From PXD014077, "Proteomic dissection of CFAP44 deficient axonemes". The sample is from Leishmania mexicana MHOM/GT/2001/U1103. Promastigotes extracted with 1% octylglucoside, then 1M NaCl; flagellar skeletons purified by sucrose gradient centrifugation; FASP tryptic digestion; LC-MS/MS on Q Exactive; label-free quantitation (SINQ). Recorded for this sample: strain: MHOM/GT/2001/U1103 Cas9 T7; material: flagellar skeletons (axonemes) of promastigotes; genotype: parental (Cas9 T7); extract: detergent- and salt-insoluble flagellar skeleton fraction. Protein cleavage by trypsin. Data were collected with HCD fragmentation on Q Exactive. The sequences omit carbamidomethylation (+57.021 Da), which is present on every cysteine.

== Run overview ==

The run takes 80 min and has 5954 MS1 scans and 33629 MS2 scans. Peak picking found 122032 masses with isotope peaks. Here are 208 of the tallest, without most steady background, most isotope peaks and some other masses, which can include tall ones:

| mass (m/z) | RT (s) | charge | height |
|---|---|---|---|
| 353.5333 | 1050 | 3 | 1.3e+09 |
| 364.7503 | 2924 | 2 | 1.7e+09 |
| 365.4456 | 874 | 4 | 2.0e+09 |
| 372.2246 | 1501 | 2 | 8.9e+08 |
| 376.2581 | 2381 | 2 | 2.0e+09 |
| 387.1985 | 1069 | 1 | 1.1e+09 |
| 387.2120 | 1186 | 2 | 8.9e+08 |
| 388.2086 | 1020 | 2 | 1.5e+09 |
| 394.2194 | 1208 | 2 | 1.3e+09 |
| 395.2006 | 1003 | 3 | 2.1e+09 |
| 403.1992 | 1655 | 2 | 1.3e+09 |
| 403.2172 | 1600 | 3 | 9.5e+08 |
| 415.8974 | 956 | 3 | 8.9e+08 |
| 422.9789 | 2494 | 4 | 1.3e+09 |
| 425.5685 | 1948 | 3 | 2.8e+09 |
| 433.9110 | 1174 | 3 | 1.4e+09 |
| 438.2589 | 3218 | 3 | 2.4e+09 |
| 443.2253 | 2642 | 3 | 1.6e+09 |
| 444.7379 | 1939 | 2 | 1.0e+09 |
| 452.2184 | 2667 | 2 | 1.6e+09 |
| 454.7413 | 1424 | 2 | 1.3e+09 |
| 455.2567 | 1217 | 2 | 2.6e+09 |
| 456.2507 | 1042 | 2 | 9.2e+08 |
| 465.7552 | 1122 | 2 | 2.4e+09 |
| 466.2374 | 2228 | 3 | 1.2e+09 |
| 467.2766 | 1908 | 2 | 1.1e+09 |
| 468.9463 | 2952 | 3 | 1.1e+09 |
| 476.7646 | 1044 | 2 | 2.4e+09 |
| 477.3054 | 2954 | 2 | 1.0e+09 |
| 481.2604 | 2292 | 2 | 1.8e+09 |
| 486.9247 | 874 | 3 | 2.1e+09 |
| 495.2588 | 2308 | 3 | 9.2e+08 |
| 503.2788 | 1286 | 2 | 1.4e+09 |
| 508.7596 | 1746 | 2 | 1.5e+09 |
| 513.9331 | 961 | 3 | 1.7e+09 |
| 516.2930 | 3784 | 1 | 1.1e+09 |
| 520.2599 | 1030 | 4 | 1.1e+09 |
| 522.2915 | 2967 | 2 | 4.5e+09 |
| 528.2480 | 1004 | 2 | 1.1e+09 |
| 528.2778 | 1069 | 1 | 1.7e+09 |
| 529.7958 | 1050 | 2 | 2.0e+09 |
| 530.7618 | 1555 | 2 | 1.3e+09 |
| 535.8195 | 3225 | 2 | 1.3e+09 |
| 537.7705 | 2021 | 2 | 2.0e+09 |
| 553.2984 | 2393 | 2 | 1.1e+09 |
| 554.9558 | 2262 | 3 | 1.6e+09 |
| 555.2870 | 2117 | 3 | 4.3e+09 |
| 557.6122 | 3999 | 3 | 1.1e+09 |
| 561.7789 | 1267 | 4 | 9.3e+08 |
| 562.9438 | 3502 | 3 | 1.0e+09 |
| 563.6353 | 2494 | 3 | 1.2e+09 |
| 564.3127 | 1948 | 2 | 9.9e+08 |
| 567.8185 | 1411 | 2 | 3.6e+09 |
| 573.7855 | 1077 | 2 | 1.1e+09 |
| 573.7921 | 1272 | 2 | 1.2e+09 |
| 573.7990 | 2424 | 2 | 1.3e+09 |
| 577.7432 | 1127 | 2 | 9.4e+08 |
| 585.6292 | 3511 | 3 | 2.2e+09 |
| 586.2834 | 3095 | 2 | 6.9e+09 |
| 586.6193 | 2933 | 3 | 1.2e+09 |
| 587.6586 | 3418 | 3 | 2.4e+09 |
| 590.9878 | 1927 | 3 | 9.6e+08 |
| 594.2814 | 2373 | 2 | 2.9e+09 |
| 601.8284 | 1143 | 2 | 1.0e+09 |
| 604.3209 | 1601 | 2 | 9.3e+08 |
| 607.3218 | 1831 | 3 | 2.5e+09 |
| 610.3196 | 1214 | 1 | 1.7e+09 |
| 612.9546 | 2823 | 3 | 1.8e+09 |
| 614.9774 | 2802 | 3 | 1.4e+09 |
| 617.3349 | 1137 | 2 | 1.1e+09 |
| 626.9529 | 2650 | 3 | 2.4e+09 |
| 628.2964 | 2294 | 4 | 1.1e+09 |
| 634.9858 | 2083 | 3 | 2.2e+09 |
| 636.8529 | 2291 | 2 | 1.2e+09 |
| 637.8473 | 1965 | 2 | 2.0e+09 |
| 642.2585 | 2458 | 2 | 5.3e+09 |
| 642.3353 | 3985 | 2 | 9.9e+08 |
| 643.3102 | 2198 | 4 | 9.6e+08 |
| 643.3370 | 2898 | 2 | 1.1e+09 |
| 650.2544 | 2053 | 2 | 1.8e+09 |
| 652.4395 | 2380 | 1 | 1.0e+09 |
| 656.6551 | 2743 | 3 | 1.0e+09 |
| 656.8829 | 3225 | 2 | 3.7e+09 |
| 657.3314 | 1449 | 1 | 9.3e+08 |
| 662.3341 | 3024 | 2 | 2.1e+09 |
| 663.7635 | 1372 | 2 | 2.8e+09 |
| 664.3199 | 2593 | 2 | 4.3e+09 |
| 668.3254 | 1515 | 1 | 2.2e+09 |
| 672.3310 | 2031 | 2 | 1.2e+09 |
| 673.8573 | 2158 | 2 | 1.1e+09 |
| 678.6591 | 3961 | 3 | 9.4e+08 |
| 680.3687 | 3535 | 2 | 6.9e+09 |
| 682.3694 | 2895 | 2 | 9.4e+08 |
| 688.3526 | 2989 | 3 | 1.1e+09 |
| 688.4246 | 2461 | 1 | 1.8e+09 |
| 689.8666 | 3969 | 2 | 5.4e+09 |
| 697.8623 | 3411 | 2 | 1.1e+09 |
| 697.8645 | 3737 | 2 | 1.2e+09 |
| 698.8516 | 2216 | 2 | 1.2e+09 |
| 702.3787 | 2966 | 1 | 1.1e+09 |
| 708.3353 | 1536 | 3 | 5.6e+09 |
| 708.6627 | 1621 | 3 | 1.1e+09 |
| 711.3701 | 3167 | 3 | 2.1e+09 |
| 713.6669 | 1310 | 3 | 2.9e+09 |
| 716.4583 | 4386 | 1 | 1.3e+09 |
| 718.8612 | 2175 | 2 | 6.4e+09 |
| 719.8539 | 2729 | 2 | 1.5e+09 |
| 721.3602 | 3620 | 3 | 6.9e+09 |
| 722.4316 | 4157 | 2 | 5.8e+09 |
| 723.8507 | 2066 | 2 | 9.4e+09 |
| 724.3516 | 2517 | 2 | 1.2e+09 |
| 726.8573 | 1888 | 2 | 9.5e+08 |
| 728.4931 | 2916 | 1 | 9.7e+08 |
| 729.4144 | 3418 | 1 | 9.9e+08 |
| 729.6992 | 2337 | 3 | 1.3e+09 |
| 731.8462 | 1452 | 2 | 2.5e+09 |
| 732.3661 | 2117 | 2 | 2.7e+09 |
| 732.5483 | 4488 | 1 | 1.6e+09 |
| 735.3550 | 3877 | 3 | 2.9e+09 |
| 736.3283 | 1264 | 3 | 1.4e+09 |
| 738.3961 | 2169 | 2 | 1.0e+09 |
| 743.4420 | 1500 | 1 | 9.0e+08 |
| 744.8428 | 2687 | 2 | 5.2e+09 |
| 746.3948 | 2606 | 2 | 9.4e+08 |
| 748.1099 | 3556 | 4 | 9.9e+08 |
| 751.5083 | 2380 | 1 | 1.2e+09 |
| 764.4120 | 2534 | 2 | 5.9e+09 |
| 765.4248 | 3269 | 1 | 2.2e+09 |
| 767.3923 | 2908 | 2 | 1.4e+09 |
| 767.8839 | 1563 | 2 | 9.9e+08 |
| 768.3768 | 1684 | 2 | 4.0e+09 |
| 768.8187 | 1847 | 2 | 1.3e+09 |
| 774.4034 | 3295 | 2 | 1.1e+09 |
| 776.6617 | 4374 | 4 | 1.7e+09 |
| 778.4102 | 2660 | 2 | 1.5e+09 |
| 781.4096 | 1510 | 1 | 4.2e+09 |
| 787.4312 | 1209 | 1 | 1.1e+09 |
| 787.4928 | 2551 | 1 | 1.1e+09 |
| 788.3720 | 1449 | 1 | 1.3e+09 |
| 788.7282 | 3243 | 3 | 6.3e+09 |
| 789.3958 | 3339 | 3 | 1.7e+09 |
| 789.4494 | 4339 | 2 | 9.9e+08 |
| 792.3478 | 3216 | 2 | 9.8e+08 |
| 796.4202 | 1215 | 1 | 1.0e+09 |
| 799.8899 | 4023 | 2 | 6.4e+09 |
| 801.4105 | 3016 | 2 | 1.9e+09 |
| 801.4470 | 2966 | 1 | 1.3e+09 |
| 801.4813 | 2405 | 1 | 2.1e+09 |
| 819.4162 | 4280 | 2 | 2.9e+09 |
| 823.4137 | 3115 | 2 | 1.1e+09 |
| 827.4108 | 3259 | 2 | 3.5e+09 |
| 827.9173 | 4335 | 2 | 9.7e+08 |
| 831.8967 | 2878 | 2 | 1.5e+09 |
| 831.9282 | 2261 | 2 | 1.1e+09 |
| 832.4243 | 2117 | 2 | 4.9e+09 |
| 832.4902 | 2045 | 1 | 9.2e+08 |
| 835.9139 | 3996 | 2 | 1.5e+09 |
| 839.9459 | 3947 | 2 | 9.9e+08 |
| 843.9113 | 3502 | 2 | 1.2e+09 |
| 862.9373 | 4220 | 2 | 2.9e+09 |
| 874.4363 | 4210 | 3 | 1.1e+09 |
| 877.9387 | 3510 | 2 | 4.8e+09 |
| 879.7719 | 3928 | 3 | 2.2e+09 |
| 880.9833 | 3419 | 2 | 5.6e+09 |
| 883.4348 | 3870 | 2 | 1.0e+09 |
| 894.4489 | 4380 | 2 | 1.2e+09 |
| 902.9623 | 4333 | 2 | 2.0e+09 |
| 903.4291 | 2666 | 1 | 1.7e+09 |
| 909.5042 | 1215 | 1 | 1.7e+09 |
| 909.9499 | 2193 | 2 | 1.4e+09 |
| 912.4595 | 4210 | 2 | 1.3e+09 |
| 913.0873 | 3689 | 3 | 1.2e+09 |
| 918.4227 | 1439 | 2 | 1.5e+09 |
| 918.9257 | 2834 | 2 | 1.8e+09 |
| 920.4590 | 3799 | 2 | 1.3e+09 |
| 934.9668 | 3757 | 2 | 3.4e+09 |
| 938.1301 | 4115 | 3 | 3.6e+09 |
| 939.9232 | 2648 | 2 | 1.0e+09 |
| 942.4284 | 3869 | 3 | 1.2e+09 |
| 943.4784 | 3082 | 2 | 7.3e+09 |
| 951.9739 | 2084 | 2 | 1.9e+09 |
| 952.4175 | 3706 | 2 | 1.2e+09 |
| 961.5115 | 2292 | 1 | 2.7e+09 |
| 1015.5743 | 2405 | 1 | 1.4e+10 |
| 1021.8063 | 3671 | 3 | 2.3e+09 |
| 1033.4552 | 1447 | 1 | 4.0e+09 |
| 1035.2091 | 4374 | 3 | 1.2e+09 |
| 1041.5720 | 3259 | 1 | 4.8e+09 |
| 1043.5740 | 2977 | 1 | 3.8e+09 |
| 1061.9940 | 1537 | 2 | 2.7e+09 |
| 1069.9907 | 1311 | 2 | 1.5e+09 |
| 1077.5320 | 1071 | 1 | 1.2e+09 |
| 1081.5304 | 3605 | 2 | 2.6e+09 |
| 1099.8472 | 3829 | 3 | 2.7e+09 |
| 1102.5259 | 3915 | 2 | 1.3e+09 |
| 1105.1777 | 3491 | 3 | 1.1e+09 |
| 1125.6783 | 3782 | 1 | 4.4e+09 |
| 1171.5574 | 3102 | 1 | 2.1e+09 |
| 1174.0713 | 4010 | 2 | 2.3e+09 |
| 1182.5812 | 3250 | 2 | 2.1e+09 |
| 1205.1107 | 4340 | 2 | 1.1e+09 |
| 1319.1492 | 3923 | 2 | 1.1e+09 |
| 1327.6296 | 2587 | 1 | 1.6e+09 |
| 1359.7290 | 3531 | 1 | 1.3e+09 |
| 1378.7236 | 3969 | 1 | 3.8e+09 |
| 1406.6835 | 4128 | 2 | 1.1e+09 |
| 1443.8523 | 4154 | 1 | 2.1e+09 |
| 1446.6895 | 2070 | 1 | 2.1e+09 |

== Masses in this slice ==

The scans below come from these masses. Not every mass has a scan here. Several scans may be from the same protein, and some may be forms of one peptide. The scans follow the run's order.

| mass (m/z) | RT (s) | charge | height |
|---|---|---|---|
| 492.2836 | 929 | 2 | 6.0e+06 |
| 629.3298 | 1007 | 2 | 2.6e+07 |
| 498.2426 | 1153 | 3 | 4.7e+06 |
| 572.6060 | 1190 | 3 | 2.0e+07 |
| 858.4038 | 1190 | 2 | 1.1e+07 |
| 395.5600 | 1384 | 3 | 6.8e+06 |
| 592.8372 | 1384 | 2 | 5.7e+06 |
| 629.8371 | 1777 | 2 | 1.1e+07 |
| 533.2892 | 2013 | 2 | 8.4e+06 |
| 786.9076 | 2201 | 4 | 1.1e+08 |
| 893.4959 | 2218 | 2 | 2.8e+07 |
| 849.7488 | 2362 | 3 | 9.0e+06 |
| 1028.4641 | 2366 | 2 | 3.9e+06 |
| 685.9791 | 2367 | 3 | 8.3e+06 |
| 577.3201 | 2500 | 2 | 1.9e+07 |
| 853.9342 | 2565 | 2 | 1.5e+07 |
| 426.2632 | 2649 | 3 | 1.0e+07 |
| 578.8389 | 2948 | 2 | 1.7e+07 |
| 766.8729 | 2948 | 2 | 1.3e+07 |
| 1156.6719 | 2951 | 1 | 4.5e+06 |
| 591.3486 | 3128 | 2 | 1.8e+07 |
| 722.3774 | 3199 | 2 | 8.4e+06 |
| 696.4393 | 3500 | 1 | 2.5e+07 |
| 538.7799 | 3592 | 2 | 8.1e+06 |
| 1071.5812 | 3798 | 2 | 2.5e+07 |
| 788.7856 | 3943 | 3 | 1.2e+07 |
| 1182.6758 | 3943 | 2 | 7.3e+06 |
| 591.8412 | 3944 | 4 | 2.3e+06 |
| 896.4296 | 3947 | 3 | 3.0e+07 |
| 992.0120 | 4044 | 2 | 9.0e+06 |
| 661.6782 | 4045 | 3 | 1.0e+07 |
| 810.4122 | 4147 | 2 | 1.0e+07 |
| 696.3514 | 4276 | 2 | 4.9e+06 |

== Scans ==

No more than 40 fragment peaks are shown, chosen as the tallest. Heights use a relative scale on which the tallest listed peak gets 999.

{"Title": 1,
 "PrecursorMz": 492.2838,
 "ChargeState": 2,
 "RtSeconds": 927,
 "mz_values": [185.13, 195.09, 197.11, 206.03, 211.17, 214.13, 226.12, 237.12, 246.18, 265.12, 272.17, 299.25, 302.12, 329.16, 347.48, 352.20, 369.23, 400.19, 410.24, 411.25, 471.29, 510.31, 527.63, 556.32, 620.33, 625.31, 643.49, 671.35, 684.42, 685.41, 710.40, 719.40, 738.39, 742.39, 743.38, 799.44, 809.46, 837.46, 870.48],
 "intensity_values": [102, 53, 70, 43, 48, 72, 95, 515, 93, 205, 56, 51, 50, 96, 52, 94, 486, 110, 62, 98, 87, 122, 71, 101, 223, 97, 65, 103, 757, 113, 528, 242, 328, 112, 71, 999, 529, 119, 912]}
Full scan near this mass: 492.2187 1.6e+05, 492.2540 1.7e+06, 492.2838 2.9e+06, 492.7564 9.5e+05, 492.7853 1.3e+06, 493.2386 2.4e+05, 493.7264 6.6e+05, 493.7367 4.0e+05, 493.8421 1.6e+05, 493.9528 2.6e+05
Ranking:
#1 LADGRPGAVK [99%]
Source protein: Uncharacterized protein (LMXM_33_0560, E9B4M5)
Identified fragments: y8 (799.44); y9 (870.48); y7 (684.42); a9 (809.46); a8 (710.40); b8 (738.39); b9 (837.46); internal-ADGR (400.19); b2 (185.13); internal-DGR (329.16); internal-PGA (226.12); y2 (246.18); y5 (471.29); internal-GR (214.13)

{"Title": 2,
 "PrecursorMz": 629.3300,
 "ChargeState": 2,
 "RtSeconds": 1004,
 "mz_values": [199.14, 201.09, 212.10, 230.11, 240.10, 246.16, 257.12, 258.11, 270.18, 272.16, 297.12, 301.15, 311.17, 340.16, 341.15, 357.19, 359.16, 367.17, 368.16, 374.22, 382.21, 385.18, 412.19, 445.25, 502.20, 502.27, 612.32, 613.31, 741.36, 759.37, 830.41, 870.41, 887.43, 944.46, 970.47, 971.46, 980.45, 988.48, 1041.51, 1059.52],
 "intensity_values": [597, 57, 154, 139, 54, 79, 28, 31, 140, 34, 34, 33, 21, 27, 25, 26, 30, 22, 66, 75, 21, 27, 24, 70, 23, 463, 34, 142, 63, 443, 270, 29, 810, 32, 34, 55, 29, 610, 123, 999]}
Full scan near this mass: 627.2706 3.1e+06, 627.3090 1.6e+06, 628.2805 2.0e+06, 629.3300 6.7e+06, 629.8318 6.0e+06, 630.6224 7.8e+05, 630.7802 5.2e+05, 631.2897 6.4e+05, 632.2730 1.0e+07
Ranking:
#1 VVATGAEQGAQAR [99%]
Source protein: Uncharacterized protein (LMXM_04_0975, E9AK79)
Identified fragments: y11 (1059.52); y9 (887.43); y10 (988.48); b2 (199.14); y5 (502.27); y7 (759.37); y8 (830.41); internal-ATG-H2O (212.10); y6-NH3 (613.31); b3 (270.18); internal-ATG (230.11); y11-H2O (1041.51); y2 (246.16); y3 (374.22); y4 (445.25); internal-AE (201.09); y10-NH3 (971.46); internal-EQ-H2O (240.10); y10-H2O (970.47); internal-VAT (272.16); internal-ATGA (301.15); internal-EQ (258.11); internal-TGAE (359.16); y9-NH3 (870.41); internal-QGA (257.12); internal-QGAQ (385.18); y3-NH3 (357.19)

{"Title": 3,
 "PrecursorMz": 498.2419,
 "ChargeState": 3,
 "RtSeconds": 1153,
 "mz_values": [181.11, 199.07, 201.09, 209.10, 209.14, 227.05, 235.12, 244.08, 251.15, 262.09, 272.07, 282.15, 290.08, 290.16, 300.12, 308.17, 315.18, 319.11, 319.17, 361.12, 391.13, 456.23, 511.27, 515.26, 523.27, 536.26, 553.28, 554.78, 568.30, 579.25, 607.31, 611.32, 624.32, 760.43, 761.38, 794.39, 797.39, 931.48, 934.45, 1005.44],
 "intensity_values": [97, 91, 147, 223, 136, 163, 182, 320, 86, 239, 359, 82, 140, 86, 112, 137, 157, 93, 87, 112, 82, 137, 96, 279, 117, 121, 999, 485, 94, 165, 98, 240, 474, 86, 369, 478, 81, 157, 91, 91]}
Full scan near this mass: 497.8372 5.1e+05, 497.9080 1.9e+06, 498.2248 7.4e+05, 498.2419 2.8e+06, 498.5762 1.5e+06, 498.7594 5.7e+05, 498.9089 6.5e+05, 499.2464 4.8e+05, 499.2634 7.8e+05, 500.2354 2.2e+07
Ranking:
#1 (-17.03)-QCLSARPEQQHR [90%]
Source protein: Uncharacterized protein (LMXM_33_0560, E9B4M5)
Identified fragments: y9++ (554.78); y6 (794.39); b2 (272.07); a2 (244.08); y10++ (611.32); internal-SAR (315.18); y8++ (511.27); y4 (568.30)
Likely also present: TCEAVGIHAPHSGR, charge 3, m/z 497.91; its peaks: b2 (262.09); y3 (319.17); b3 (391.13); y4 (456.23); y5 (553.28); y6 (624.32); y7 (761.38); y9 (931.48)

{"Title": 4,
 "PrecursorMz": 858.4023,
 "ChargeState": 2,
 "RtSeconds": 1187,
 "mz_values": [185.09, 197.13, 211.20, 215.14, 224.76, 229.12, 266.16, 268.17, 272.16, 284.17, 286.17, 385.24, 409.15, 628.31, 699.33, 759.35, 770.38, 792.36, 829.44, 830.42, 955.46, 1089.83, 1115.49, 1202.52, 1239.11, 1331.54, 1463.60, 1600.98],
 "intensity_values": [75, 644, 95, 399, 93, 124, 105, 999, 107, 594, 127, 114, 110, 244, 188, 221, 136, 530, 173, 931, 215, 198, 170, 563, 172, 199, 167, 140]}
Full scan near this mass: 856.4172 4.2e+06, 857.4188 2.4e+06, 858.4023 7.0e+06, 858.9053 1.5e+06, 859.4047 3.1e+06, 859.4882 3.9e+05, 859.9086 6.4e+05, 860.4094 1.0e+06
Ranking:
#1 LTAVESCGGAAAGTADHK [99%]
Source protein: Uncharacterized protein (LMXM_33_0560, E9B4M5)
Identified fragments: b3-H2O (268.17); b2-H2O (197.13); y2 (284.17); y13 (1202.52); b2 (215.14); y6 (628.31); y11 (955.46); y14 (1331.54); y7 (699.33); y12 (1115.49); y8 (770.38); b3 (286.17); internal-VE (229.12); b4 (385.24); internal-TAV (272.16); y2-H2O (266.16)

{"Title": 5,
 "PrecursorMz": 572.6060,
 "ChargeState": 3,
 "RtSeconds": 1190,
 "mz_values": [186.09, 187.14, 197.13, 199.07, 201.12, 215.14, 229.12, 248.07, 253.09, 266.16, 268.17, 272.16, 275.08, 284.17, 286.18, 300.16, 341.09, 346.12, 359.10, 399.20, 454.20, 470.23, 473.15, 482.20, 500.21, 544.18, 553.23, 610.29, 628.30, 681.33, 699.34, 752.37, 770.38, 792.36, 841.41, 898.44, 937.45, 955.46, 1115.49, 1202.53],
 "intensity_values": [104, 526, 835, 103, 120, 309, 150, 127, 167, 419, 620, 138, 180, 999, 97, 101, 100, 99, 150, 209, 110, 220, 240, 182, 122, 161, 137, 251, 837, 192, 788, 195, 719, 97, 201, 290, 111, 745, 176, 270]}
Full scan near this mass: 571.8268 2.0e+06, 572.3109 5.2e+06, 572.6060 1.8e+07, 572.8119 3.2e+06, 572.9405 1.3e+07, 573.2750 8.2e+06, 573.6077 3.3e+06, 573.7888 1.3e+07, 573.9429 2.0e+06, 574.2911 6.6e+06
The same neutral mass as scan 4, at another charge and at about the same time. The peaks in common include scan 4's b3, y2, y6, y7, y8, y11, y12 and y13.
Ranking:
#1 LTAVESCGGAAAGTADHK [99%]
Source protein: Uncharacterized protein (LMXM_33_0560, E9B4M5)
Identified fragments: y2 (284.17); y6 (628.30); b2-H2O (197.13); y7 (699.34); y11 (955.46); y8 (770.38); b3-H2O (268.17); a2 (187.14); y2-H2O (266.16); b2 (215.14); y10 (898.44); y13 (1202.53); y6-H2O (610.29); y4 (470.23); y3 (399.20); y9 (841.41); y8-H2O (752.37); y7-H2O (681.33); internal-CGG (275.08); y12 (1115.49); internal-DH (253.09); internal-VE (229.12); internal-TAV (272.16); internal-SC (248.07); internal-VE-CO (201.12); y11-H2O (937.45); internal-GGA (186.09); internal-AVE (300.16); internal-CGGA (346.12); b3 (286.18)

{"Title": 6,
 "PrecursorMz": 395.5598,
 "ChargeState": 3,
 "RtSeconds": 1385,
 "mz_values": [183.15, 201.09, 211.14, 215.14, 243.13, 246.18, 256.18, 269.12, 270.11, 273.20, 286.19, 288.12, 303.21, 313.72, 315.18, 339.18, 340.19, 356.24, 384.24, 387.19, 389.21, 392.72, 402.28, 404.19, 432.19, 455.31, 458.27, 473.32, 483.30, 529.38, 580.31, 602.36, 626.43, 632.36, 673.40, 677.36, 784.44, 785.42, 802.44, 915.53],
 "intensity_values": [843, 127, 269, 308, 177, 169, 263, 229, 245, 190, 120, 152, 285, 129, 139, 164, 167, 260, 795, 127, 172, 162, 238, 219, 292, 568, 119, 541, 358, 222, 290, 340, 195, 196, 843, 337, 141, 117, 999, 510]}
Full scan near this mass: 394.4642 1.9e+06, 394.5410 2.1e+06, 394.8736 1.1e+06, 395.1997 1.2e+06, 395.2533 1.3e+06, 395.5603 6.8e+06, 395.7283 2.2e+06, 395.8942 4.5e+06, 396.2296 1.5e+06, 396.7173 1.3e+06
Ranking:
#1 TAPLEAEAVKR [99%]
Source protein: Uncharacterized protein (LMXM_33_0560, E9B4M5)
Identified fragments: y7 (802.44); y6 (673.40); y4-H2O (455.31); y4 (473.32); y8 (915.53); y5 (602.36); y2 (303.21); y3 (402.28); internal-PLE (340.19); y7-H2O++ (392.72); y7-H2O (784.44); y2-NH3 (286.19); y8++ (458.27)

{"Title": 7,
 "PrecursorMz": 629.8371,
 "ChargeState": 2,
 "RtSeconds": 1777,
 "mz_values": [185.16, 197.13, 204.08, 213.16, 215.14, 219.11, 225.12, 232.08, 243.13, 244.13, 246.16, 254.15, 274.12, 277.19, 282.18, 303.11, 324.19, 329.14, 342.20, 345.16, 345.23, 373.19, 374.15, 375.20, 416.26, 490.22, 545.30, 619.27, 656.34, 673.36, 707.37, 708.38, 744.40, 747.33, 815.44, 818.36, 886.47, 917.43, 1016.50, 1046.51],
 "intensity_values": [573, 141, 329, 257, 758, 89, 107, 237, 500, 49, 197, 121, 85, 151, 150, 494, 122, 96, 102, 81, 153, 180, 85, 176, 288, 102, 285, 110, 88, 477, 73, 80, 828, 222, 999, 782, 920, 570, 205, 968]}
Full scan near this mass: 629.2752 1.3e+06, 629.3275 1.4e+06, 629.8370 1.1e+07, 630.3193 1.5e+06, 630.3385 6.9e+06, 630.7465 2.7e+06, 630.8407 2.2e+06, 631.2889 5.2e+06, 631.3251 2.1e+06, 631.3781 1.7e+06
Ranking:
#1 VLCAAAQEAAVR [90%]
Source protein: Uncharacterized protein (LMXM_33_0560, E9B4M5)
Identified fragments: y8 (815.44); y10 (1046.51); y9 (886.47); y7 (744.40); a2 (185.16); internal-CAA (303.11); y6 (673.36); internal-CA-CO (204.08); y4 (416.26); y5 (545.30); b2 (213.16); internal-CA (232.08); b3 (373.19); y3 (345.23); internal-AQE (329.14); y6-NH3 (656.34); internal-CAAA (374.15); internal-LC (274.12); internal-LCA (345.16)
Likely also present: ELVVAQEDEAR, charge 2, m/z 629.82; its peaks: b2 (243.13); y2 (246.16); b3 (342.20); y3 (375.20); y4 (490.22); y5 (619.27); y6 (747.33); y7 (818.36); y8 (917.43); y9 (1016.50)

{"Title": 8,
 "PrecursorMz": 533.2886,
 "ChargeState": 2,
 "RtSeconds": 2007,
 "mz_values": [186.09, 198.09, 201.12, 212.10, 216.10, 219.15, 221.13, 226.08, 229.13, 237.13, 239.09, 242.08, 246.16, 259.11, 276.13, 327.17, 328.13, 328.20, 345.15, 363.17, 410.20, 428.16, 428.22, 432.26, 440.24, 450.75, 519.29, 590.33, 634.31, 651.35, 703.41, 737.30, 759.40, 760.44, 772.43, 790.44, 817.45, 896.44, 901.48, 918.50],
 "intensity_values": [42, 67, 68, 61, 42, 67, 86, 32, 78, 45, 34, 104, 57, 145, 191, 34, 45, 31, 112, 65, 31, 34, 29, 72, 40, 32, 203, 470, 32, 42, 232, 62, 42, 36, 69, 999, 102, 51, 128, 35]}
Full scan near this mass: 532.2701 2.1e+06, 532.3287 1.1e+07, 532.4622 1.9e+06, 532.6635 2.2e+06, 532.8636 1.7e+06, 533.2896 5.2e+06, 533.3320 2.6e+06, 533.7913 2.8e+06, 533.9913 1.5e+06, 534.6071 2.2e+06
Ranking:
#1 FQSIASSVAR [99%]
Source protein: Uncharacterized protein (LMXM_33_0560, E9B4M5)
Identified fragments: y8 (790.44); y6 (590.33); y7 (703.41); y5 (519.29); b2 (276.13); b2-NH3 (259.11); y9-NH3 (901.48); b3-H2O (345.15); y2-NH3 (229.13); y4 (432.26); y8-H2O (772.43); internal-SI (201.12); internal-QS-H2O (198.09); b3 (363.17); y2 (246.16); internal-QS (216.10); y9 (918.50); y9-H2O++ (450.75); y3-NH3 (328.20)

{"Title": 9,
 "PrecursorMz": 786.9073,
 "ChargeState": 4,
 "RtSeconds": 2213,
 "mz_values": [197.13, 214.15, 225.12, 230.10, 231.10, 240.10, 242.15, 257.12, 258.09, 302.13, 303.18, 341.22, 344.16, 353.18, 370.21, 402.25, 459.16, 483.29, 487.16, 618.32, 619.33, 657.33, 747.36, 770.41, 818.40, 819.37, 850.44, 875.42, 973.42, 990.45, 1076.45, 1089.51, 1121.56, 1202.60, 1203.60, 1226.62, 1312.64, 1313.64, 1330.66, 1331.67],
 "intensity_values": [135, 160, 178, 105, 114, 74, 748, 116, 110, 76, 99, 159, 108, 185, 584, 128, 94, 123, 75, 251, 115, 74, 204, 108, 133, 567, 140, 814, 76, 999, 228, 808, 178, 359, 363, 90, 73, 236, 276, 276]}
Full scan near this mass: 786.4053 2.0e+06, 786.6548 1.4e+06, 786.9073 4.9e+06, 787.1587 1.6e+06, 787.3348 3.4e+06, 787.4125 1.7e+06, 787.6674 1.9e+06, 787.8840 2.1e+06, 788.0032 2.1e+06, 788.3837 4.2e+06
Ranking:
#1 TEAPVPPPLPSPQQEQQHQQRPPTATAGR as its M+1 isotope [90%]
Source protein: Uncharacterized protein (LMXM_04_0975, E9AK79)
Identified fragments: y20++ (1121.56); y23+++ (850.44); b2 (231.10); y8 (770.41); y3 (303.18); y22++ (1226.62); b3 (302.13)

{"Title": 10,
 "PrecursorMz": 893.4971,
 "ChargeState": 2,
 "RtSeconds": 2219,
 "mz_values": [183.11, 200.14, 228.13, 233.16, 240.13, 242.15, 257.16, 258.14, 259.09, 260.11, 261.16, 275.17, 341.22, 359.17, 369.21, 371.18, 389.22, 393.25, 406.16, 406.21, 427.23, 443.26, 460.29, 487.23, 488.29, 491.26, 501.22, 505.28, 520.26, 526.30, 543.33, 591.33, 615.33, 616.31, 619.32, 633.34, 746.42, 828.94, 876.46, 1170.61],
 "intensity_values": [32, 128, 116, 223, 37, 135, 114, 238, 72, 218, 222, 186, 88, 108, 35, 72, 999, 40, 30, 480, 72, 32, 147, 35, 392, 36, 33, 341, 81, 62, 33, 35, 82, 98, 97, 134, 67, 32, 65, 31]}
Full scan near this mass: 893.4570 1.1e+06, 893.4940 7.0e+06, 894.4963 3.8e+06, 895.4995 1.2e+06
Ranking: no reliable match

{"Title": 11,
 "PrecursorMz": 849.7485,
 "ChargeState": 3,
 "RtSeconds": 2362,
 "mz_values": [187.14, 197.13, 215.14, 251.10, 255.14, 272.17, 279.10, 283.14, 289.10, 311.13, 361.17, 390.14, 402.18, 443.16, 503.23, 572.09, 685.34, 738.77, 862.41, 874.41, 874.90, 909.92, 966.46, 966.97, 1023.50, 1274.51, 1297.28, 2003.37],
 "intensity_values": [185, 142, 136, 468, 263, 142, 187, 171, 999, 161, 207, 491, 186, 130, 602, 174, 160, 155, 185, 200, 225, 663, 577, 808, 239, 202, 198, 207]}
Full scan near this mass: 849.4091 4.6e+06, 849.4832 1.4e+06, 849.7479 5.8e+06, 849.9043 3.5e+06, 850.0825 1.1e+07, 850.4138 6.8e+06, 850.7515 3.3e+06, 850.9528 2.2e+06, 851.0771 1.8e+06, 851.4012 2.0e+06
Ranking:
#1 ITCQIIAAEQRETSCGGAEVTPR [90%]
Source protein: Uncharacterized protein (LMXM_33_0560, E9B4M5)
Identified fragments: y18++ 13C (966.97); b16++ (909.92); b4 (503.23); y18++ (966.46); internal-TCQ (390.14); y2-NH3 (255.14); y16++ (874.41); internal-CQI (402.18); a2 (187.14); y2 (272.17); b2-H2O (197.13); b2 (215.14)

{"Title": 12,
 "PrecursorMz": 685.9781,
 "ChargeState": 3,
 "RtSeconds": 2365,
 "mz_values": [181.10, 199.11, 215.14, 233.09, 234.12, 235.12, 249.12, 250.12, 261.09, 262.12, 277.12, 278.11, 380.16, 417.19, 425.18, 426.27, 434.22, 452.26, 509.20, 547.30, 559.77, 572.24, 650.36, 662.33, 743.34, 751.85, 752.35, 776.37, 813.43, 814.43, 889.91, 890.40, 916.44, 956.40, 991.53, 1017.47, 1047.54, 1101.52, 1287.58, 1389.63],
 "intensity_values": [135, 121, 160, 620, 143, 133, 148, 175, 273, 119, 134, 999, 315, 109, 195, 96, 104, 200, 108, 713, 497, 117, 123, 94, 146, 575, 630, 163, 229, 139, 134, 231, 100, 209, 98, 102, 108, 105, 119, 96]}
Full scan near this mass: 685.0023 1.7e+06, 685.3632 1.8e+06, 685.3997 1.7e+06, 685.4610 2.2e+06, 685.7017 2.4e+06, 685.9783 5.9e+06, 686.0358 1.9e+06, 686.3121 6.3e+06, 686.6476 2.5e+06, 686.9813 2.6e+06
Ranking:
#1 YNFEPTADGERNDICVR [99%]
Source protein: Bacterial surface antigen (D15) domain-containing protein (LMXM_08_29_1820, E9ALP2)
Identified fragments: b2 (278.11); y4 (547.30); y13++ 13C (752.35); y13++ (751.85); y9++ (559.77); b2-NH3 (261.09); b3 (425.18); a2 (250.12); y6 (776.37); internal-FE-CO (249.12); y13-NH3++ (743.34); internal-NF-CO (234.12); internal-PT-H2O (181.10); internal-FE (277.12); y15++ (889.91); internal-PT (199.11); y11-NH3 (1287.58); internal-NF (262.12); y3-NH3 (417.19); y3 (434.22); y5 (662.33)

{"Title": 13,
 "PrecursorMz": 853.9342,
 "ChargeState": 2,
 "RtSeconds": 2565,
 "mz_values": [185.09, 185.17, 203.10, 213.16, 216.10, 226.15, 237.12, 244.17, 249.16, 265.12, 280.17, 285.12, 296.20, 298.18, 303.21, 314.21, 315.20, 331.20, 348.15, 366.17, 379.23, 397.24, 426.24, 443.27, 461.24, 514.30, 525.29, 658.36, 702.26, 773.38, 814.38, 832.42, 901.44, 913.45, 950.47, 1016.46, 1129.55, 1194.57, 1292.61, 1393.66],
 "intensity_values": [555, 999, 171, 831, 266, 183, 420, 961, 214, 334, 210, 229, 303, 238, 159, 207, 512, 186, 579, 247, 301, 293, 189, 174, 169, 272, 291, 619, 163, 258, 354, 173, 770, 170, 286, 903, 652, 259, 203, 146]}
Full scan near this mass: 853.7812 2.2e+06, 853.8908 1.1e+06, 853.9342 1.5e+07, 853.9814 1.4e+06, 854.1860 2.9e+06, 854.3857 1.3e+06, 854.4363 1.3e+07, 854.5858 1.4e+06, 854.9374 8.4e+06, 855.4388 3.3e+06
Ranking:
#1 VLTTYLDGADGSAQAPK [99%]
Source protein: Uncharacterized protein (LMXM_33_0560, E9B4M5)
Identified fragments: a2 (185.17); y2 (244.17); y11 (1016.46); b2 (213.16); y10 (901.44); y12 (1129.55); y7 (658.36); internal-TTY-H2O (348.15); internal-TT-H2O (185.09); y3 (315.20); internal-TY-CO (237.12); internal-TY (265.12); b3-H2O (296.20); b4-H2O (397.24); y5 (514.30); internal-GSA (216.10); y8 (773.38); internal-TTY (366.17); y3-NH3 (298.18); b3 (314.21); y13 (1292.61); y4-NH3 (426.24); y2-H2O (226.15); internal-TT (203.10); y14 (1393.66)

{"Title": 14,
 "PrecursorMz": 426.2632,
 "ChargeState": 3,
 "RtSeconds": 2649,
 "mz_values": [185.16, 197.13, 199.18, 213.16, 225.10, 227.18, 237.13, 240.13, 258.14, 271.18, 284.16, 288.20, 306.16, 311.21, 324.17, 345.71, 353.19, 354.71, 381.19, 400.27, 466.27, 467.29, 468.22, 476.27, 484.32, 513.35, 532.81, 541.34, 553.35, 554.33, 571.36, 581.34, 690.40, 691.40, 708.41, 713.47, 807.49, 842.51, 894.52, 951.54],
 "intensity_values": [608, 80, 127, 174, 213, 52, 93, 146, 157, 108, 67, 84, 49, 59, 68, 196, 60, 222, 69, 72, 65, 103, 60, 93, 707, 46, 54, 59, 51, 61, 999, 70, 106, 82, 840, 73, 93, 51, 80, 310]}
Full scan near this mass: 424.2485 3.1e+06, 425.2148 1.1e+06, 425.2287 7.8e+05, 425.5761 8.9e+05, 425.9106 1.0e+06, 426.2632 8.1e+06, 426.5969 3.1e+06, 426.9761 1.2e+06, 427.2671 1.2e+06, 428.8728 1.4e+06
Ranking:
#1 VLLGSVHSPVLR [99%]
Source protein: Uncharacterized protein (LMXM_33_0560, E9B4M5)
Identified fragments: y5 (571.36); y6 (708.41); y4 (484.32); a2 (185.16); y9 (951.54); y6++ (354.71); internal-HS (225.10); y6-H2O++ (345.71); b2 (213.16); internal-LGS (258.14); internal-LGS-H2O (240.13); internal-LL-CO (199.18); y2-NH3 (271.18); y6-H2O (690.40); y4-NH3 (467.29); y9++ (476.27); y7 (807.49); internal-VH (237.13); y2 (288.20); y8 (894.52); internal-PV (197.13); internal-GSVH (381.19); internal-SVH (324.17); internal-SPV (284.16); y5-NH3 (554.33); y10++ (532.81); internal-LL (227.18); y5-H2O (553.35); internal-SVH-H2O (306.16)
Likely also present: ITSMESLLPRK, charge 3, m/z 425.58; its peaks: y3 (400.27); y4 (513.35); y6 (713.47); y7 (842.51)

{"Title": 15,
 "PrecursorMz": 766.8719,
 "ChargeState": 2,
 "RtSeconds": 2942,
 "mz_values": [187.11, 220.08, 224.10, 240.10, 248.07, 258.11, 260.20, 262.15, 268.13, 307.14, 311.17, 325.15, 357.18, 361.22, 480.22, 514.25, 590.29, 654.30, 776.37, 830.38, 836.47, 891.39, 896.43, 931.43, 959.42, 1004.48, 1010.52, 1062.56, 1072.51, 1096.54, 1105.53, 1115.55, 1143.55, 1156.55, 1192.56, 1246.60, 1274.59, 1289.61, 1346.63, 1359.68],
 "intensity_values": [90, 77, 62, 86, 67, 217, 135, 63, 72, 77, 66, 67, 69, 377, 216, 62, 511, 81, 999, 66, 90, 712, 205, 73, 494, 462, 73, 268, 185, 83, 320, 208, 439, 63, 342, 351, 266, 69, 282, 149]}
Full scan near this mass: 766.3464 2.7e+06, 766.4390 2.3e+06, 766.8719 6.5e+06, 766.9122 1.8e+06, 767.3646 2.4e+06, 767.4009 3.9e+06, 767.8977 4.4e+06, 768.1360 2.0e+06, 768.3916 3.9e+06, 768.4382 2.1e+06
Ranking:
#1 SVGPSTLDWGGDVSR [99%]
Source protein: Bacterial surface antigen (D15) domain-containing protein (LMXM_08_29_1820, E9ALP2)
Identified fragments: y7 (776.37); y8 (891.39); y6 (590.29); y9 (1004.48); y3 (361.22); y11 (1192.56); y10 (1105.53); y13 (1346.63); b2 (187.11); y12 (1289.61); y2 (262.15); internal-PSTLD (514.25)
Likely also present: MRQGVEEELAMLK, charge 2, m/z 767.39; its peaks: y2 (260.20); b7 (830.38); b8 (959.42); b9 (1072.51); b10 (1143.55); b11 (1274.59)

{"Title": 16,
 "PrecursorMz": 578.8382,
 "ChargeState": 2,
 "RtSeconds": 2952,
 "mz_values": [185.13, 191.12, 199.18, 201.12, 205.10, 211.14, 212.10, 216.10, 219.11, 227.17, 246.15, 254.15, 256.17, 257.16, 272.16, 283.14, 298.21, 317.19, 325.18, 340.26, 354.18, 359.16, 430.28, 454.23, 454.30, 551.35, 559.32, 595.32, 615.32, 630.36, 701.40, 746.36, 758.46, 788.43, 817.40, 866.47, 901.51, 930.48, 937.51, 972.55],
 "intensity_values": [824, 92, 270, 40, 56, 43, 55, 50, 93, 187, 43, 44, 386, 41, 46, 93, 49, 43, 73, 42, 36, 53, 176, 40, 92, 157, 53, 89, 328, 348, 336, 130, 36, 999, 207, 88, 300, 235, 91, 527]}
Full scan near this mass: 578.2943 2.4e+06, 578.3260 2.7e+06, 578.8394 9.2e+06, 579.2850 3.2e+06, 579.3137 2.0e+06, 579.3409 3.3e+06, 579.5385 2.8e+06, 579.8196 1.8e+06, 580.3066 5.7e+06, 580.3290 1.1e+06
Ranking:
#1 ALALSAAELAAR [99%]
Source protein: Uncharacterized protein (LMXM_33_0560, E9B4M5)
Identified fragments: y8 (788.43); b2 (185.13); y10 (972.55); b3 (256.17); y6 (630.36); y7 (701.40); y9 (901.51); y4 (430.28); y5 (559.32); internal-SAAE (359.16); internal-LAL (298.21); internal-ALS (272.16); internal-ALS-H2O (254.15); y3 (317.19); y2 (246.15); internal-LS (201.12)

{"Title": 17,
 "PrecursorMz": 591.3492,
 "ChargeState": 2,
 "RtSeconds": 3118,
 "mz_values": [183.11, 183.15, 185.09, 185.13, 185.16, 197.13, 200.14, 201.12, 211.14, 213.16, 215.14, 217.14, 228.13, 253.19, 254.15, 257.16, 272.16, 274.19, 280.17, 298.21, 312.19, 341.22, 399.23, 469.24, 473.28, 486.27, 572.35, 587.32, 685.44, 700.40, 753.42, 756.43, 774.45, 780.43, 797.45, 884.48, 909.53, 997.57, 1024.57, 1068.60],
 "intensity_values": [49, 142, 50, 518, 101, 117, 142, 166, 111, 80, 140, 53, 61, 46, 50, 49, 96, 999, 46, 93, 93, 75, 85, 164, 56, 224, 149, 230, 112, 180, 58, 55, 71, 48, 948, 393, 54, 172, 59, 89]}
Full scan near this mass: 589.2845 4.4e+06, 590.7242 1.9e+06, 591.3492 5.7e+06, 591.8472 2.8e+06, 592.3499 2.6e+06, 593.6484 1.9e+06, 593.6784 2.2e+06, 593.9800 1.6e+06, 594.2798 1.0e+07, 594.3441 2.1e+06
Ranking:
#1 IALSPLTPDVR [99%]
Source protein: Uncharacterized protein (LMXM_33_0560, E9B4M5)
Identified fragments: y2 (274.19); y7 (797.45); b2 (185.13); y8 (884.48); y5 (587.32); y4 (486.27); y6 (700.40); y9 (997.57); internal-LS (201.12); y4-NH3 (469.24); internal-PL-CO (183.15); internal-LT (215.14); internal-LT-H2O (197.13); internal-PL (211.14); internal-ALS (272.16); b3 (298.21); internal-PLT (312.19); y10 (1068.60); y7++ (399.23); internal-SP (185.09); internal-ALS-H2O (254.15); internal-LS-H2O (183.11); y2-NH3 (257.16); y7-NH3 (780.43)

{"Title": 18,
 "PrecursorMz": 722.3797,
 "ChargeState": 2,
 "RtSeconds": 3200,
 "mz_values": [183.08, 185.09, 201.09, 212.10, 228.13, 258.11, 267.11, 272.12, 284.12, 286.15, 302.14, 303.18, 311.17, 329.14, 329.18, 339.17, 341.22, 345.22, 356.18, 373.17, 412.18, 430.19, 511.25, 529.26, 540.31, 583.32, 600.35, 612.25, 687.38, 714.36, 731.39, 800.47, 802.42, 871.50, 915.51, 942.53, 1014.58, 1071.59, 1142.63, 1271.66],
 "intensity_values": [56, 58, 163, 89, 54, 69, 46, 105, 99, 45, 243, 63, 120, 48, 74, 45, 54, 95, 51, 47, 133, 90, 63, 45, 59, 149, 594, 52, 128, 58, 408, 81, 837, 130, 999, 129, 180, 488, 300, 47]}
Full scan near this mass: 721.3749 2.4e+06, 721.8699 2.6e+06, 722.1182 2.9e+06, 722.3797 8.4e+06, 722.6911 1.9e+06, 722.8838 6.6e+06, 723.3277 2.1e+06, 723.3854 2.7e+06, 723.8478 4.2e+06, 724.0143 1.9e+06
Ranking:
#1 TAEAGVLAMPSIGAR [90%]
Source protein: Uncharacterized protein (LMXM_33_0560, E9B4M5)
Identified fragments: y9 (915.51); y8 (802.42); y6 (600.35); y11 (1071.59); y7 (731.39); y12 (1142.63); b3 (302.14); y10 (1014.58); internal-AE (201.09); y6-NH3 (583.32); b5-H2O (412.18); internal-AEA (272.12); b3-H2O (284.12); b5 (430.19); internal-SIGA (329.18); internal-EAG (258.11); b6-H2O (511.25); y3 (303.18); internal-PS (185.09); y7-NH3 (714.36); internal-AE-H2O (183.08); internal-AGV (228.13); internal-AGVL (341.22); internal-AEAG (329.14); b4 (373.17); y3-NH3 (286.15); b6 (529.26)

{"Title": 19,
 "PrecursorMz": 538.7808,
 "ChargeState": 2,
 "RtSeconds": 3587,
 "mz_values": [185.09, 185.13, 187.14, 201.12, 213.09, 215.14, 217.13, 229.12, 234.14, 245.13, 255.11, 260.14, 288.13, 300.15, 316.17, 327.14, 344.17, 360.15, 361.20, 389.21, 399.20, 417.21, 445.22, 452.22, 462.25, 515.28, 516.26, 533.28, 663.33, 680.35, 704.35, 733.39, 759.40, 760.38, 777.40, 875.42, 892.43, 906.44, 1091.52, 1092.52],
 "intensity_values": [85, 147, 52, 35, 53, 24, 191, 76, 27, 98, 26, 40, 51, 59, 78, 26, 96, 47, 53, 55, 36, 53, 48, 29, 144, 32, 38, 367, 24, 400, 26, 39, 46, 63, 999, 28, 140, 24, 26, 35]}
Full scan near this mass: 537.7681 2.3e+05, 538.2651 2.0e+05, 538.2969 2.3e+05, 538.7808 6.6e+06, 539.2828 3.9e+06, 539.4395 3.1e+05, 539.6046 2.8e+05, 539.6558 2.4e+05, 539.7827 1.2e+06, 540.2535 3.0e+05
Ranking:
#1 AIDPFATWR [99%]
Source protein: Uncharacterized protein (LMXM_33_0560, E9B4M5)
Identified fragments: y6 (777.40); y5 (680.35); y4 (533.28); internal-PF-CO (217.13); b2 (185.13); y3 (462.25); y7 (892.43); internal-PF (245.13); y2-NH3 (344.17); internal-DP-CO (185.09); internal-PFA (316.17); internal-ID (229.12); y6-NH3 (760.38); b3 (300.15); y6++ (389.21); internal-DP (213.09); y2 (361.20); internal-PFAT (417.21); internal-TW (288.13); y3-NH3 (445.22); internal-DPF (360.15); y6-H2O (759.40); internal-TW-CO (260.14); y4-NH3 (516.26); internal-ID-CO (201.12); y4-H2O (515.28); y5-NH3 (663.33)

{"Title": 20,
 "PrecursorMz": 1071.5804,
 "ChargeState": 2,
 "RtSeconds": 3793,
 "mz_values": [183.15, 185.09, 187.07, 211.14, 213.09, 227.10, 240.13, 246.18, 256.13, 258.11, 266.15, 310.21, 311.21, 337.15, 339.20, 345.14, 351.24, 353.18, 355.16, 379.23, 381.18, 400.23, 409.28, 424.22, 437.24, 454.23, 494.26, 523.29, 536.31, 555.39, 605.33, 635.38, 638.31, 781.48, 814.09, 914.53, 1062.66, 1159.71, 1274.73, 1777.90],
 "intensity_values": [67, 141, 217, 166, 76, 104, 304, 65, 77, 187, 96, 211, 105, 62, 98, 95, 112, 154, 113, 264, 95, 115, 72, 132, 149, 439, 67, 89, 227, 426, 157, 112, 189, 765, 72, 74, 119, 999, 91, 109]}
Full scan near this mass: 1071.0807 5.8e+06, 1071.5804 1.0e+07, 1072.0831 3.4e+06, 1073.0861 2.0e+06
Ranking: unassigned

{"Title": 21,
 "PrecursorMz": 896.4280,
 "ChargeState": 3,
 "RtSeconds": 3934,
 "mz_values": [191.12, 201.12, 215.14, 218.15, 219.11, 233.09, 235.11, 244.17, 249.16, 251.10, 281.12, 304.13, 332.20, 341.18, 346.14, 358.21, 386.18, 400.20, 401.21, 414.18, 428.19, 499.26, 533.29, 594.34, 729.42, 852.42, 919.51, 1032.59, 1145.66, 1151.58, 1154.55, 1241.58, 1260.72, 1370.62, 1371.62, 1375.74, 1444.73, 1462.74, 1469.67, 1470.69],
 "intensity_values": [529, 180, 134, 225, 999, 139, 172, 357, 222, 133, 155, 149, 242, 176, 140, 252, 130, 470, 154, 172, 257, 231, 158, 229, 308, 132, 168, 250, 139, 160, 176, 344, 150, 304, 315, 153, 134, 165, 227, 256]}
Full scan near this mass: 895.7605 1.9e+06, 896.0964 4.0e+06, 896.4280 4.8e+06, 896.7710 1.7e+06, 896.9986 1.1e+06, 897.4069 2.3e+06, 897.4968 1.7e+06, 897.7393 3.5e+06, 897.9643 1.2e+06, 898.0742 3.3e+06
Ranking: unidentified

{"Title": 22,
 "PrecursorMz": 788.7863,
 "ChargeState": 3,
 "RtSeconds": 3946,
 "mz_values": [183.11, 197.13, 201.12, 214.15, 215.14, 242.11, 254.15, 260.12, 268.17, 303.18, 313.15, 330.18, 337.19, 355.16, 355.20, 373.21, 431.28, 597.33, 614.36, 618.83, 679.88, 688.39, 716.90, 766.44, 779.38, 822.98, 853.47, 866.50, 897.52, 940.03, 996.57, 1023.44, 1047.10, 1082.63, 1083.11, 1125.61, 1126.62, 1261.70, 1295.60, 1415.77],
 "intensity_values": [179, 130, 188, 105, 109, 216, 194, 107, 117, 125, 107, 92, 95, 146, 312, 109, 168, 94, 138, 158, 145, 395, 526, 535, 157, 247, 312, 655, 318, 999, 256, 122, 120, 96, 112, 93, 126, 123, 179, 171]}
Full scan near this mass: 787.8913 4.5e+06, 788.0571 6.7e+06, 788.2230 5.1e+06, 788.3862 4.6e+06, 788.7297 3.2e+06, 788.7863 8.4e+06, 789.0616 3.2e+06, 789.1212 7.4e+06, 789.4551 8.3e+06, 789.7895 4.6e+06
Ranking:
#1 LSATLFSIVGPPQRPSVPLTQR [99%]
Source protein: Uncharacterized protein (LMXM_33_0560, E9B4M5)
Identified fragments: y17++ (940.03); y16++ (866.50); y14++ (766.44); y13++ (716.90); y12++ (688.39); y8 (897.52); b4-H2O (355.20); y18++ (996.57); y15++ (822.98); internal-SAT-H2O (242.11); b3-H2O (254.15); b2 (201.12); b2-H2O (183.11); y13-NH3 (1415.77); y12-NH3++ (679.88); y5 (614.36); internal-VP (197.13); y2 (303.18); y11-NH3 (1261.70); y19++ (1047.10); b4 (373.21); internal-TL (215.14); internal-SAT (260.12); y5-NH3 (597.33)

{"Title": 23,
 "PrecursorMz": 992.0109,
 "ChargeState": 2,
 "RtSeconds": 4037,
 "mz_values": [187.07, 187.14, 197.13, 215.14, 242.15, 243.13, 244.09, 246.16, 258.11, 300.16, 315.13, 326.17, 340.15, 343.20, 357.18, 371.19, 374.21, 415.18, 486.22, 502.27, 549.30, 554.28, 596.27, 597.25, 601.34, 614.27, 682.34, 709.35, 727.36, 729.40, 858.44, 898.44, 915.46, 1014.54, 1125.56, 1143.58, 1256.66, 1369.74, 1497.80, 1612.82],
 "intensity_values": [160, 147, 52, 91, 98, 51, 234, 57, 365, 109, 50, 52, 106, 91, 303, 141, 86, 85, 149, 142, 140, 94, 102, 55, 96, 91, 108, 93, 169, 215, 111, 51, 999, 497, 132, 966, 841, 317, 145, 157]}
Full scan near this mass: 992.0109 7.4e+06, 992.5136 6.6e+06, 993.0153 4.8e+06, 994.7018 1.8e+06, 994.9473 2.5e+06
Ranking:
#1 AGELDQLIEVGEQVQQAR [99%]
Source protein: Uncharacterized protein (LMXM_33_0560, E9B4M5)
Identified fragments: y8 (915.46); y10 (1143.58); y11 (1256.66); y9 (1014.54); b3 (258.11); y12 (1369.74); internal-LDQ (357.18); internal-DQ (244.09); y6 (729.40); b7 (727.36); internal-GE (187.07); y14 (1612.82); b5 (486.22); y13 (1497.80); y4 (502.27); b4 (371.19); y7 (858.44); internal-GEL (300.16); b6-H2O (596.27); internal-QL (242.15); y5 (601.34); b7-H2O (709.35); internal-EL-CO (215.14); a4 (343.20); b6 (614.27); y3 (374.21); internal-GELD (415.18); y2 (246.16); b6-NH3 (597.25); internal-EL (243.13); y8-NH3 (898.44); internal-GEQ (315.13)

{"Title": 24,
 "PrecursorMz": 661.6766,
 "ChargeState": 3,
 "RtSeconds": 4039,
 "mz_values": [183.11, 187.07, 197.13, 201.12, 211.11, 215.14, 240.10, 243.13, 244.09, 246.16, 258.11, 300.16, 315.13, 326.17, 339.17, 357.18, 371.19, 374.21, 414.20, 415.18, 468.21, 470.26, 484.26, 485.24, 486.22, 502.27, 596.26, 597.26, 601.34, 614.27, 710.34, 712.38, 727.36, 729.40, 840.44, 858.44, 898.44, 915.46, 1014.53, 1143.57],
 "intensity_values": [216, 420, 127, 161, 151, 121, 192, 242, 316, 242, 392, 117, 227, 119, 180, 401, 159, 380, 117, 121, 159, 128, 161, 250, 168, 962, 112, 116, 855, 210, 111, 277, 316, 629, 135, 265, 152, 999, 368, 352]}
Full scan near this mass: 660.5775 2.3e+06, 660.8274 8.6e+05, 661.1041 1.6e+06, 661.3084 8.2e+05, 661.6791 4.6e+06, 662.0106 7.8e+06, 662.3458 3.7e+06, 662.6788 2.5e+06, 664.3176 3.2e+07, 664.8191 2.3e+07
The same neutral mass as scan 23, in a different charge state and at about the same time. Recurring here: scan 23's y3, y4, y5, y6, y7, y8, y9 and y10.
Ranking:
#1 AGELDQLIEVGEQVQQAR [99%]
Source protein: Uncharacterized protein (LMXM_33_0560, E9B4M5)
Identified fragments: y8 (915.46); y4 (502.27); y5 (601.34); y6 (729.40); internal-GE (187.07); internal-LDQ (357.18); b3 (258.11); y3 (374.21); y9 (1014.53); y10 (1143.57); internal-DQ (244.09); b7 (727.36); y6-NH3 (712.38); y7 (858.44); y4-NH3 (485.24); y2 (246.16); internal-EL (243.13); internal-GEQ (315.13); b6 (614.27); b3-H2O (240.10); b5 (486.22); y4-H2O (484.26); b4 (371.19); b5-H2O (468.21); y8-NH3 (898.44); b8 (840.44); internal-LDQL (470.26); internal-EL-CO (215.14); internal-GELD (415.18); internal-VGEQ (414.20); internal-GEL (300.16); b6-H2O (596.26)

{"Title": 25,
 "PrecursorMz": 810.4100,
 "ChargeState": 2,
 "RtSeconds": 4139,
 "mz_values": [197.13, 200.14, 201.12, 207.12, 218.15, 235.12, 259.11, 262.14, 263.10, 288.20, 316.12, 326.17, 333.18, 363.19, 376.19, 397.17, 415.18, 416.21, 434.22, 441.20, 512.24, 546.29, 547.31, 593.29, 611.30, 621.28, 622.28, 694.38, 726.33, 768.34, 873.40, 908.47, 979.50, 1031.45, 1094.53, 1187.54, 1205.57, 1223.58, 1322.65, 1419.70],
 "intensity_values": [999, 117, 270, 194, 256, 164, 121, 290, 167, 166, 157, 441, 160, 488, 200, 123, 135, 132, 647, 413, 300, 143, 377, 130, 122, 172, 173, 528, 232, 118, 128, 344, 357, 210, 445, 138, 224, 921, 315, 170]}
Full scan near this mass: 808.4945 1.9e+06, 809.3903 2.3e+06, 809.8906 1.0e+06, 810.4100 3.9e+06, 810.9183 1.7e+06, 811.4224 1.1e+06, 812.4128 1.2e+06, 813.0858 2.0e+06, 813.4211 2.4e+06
Ranking:
#1 SIPVEDAVDFLATDK [99%]
Source protein: Bacterial surface antigen (D15) domain-containing protein (LMXM_08_29_1820, E9ALP2)
Identified fragments: internal-PV (197.13); y11 (1223.58); y4 (434.22); y6 (694.38); y3 (363.19); y10 (1094.53); internal-PVE (326.17); internal-PVED (441.20); y5 (547.31); y9 (979.50); y8 (908.47); y12 (1322.65); y2 (262.14); b2 (201.12); y11-H2O (1205.57); internal-DFL (376.19); y13 (1419.70); internal-DF (263.10); internal-EDA (316.12); internal-VEDA (415.18); y4-H2O (416.21); internal-PVEDAV (611.30)

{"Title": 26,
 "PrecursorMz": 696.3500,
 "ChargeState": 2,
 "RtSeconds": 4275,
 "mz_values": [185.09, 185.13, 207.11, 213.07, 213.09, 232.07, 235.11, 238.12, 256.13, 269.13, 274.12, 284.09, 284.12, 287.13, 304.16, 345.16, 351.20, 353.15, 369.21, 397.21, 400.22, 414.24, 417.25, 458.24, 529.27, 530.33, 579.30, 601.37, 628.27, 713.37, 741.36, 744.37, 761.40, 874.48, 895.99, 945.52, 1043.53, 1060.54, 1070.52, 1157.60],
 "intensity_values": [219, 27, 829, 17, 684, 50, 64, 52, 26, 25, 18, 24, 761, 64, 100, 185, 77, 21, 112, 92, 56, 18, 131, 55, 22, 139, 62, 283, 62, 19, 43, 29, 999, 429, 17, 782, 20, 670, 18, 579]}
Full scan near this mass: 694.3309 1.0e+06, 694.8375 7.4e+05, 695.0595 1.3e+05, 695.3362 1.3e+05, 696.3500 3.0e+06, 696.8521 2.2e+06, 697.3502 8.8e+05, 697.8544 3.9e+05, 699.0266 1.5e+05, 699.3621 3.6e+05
Ranking:
#1 SFPDALCALIER [90%]
Source protein: Uncharacterized protein (LMXM_33_0560, E9B4M5)
Identified fragments: y6 (761.40); a2 (207.11); y8 (945.52); internal-PDA (284.12); internal-PD (213.09); y9 (1060.54); y10 (1157.60); y7 (874.48); y5 (601.37); internal-PD-CO (185.09); internal-ALC (345.16); y4 (530.33); y3 (417.25); y2 (304.16); internal-PDAL (397.21); y2-NH3 (287.13); b2 (235.11); y10++ (579.30); internal-PDALCA (628.27); y3-NH3 (400.22); internal-LCAL (458.24); internal-CA (232.07); y6-NH3 (744.37); internal-AL (185.13); b10-H2O (1070.52); internal-LC (274.12)

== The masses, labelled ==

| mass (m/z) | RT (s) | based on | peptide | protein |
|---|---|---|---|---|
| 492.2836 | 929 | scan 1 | LADGRPGAVK | Uncharacterized protein (E9B4M5) |
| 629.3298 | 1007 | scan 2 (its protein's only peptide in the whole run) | VVATGAEQGAQAR | Uncharacterized protein (E9AK79) (rests on one peptide) |
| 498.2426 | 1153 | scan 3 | (-17.03)-QCLSARPEQQHR | Uncharacterized protein (E9B4M5) |
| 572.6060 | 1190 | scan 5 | LTAVESCGGAAAGTADHK | Uncharacterized protein (E9B4M5) |
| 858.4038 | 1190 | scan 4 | LTAVESCGGAAAGTADHK | Uncharacterized protein (E9B4M5) |
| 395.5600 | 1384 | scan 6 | TAPLEAEAVKR | Uncharacterized protein (E9B4M5) |
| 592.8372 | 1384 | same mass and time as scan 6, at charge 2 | TAPLEAEAVKR | Uncharacterized protein (E9B4M5) |
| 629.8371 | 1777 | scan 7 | VLCAAAQEAAVR | Uncharacterized protein (E9B4M5) |
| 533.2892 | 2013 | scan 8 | FQSIASSVAR | Uncharacterized protein (E9B4M5) |
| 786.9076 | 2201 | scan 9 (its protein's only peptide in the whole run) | TEAPVPPPLPSPQQEQQHQQRPPTATAGR as its M+1 isotope | Uncharacterized protein (E9AK79) (rests on one peptide) |
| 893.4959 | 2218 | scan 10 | unknown | - |
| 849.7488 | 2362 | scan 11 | ITCQIIAAEQRETSCGGAEVTPR | Uncharacterized protein (E9B4M5) |
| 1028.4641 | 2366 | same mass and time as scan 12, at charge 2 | YNFEPTADGERNDICVR | Bacterial surface antigen (D15) domain-containing protein (E9ALP2) |
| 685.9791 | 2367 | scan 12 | YNFEPTADGERNDICVR | Bacterial surface antigen (D15) domain-containing protein (E9ALP2) |
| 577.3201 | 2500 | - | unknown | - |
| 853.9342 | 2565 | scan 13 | VLTTYLDGADGSAQAPK | Uncharacterized protein (E9B4M5) |
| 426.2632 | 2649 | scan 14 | VLLGSVHSPVLR | Uncharacterized protein (E9B4M5) |
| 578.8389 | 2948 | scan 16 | ALALSAAELAAR | Uncharacterized protein (E9B4M5) |
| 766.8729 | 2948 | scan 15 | SVGPSTLDWGGDVSR | Bacterial surface antigen (D15) domain-containing protein (E9ALP2) |
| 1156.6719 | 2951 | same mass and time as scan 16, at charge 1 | ALALSAAELAAR | Uncharacterized protein (E9B4M5) |
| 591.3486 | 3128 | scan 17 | IALSPLTPDVR | Uncharacterized protein (E9B4M5) |
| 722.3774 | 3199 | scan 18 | TAEAGVLAMPSIGAR | Uncharacterized protein (E9B4M5) |
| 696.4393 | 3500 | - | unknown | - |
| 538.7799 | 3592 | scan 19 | AIDPFATWR | Uncharacterized protein (E9B4M5) |
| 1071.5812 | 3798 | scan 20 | unknown | - |
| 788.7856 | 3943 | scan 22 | LSATLFSIVGPPQRPSVPLTQR | Uncharacterized protein (E9B4M5) |
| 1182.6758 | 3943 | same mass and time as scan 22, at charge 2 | LSATLFSIVGPPQRPSVPLTQR | Uncharacterized protein (E9B4M5) |
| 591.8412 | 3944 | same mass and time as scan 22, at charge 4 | LSATLFSIVGPPQRPSVPLTQR | Uncharacterized protein (E9B4M5) |
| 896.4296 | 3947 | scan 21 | unknown | - |
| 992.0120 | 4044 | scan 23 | AGELDQLIEVGEQVQQAR | Uncharacterized protein (E9B4M5) |
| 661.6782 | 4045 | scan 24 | AGELDQLIEVGEQVQQAR | Uncharacterized protein (E9B4M5) |
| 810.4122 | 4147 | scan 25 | SIPVEDAVDFLATDK | Bacterial surface antigen (D15) domain-containing protein (E9ALP2) |
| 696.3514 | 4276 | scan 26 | SFPDALCALIER | Uncharacterized protein (E9B4M5) |

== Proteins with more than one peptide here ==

- Scans 1, 3, 4, 5, 6, 7, 8, 11, 13, 14, 16, 17, 18, 19, 22, 23, 24 and 26: 16 peptides of Uncharacterized protein (LMXM_33_0560, E9B4M5). These scans cover residues 291-302, 386-402, 489-511, 749-758, 961-971, 1248-1259, 1283-1294, 1371-1388, 1411-1419, 1423-1433, 1591-1605, 1673-1702, 1722-1731, 1754-1765 and 1828-1849 of its 1877 residues.
- Scans 2 and 9: 2 peptides of Uncharacterized protein (LMXM_04_0975, E9AK79). These scans cover residues 273-285 and 308-336 of its 466 residues.
- Scans 12, 15 and 25: 3 peptides of Bacterial surface antigen (D15) domain-containing protein (LMXM_08_29_1820, E9ALP2). These scans cover residues 79-95, 217-231 and 335-349 of its 473 residues.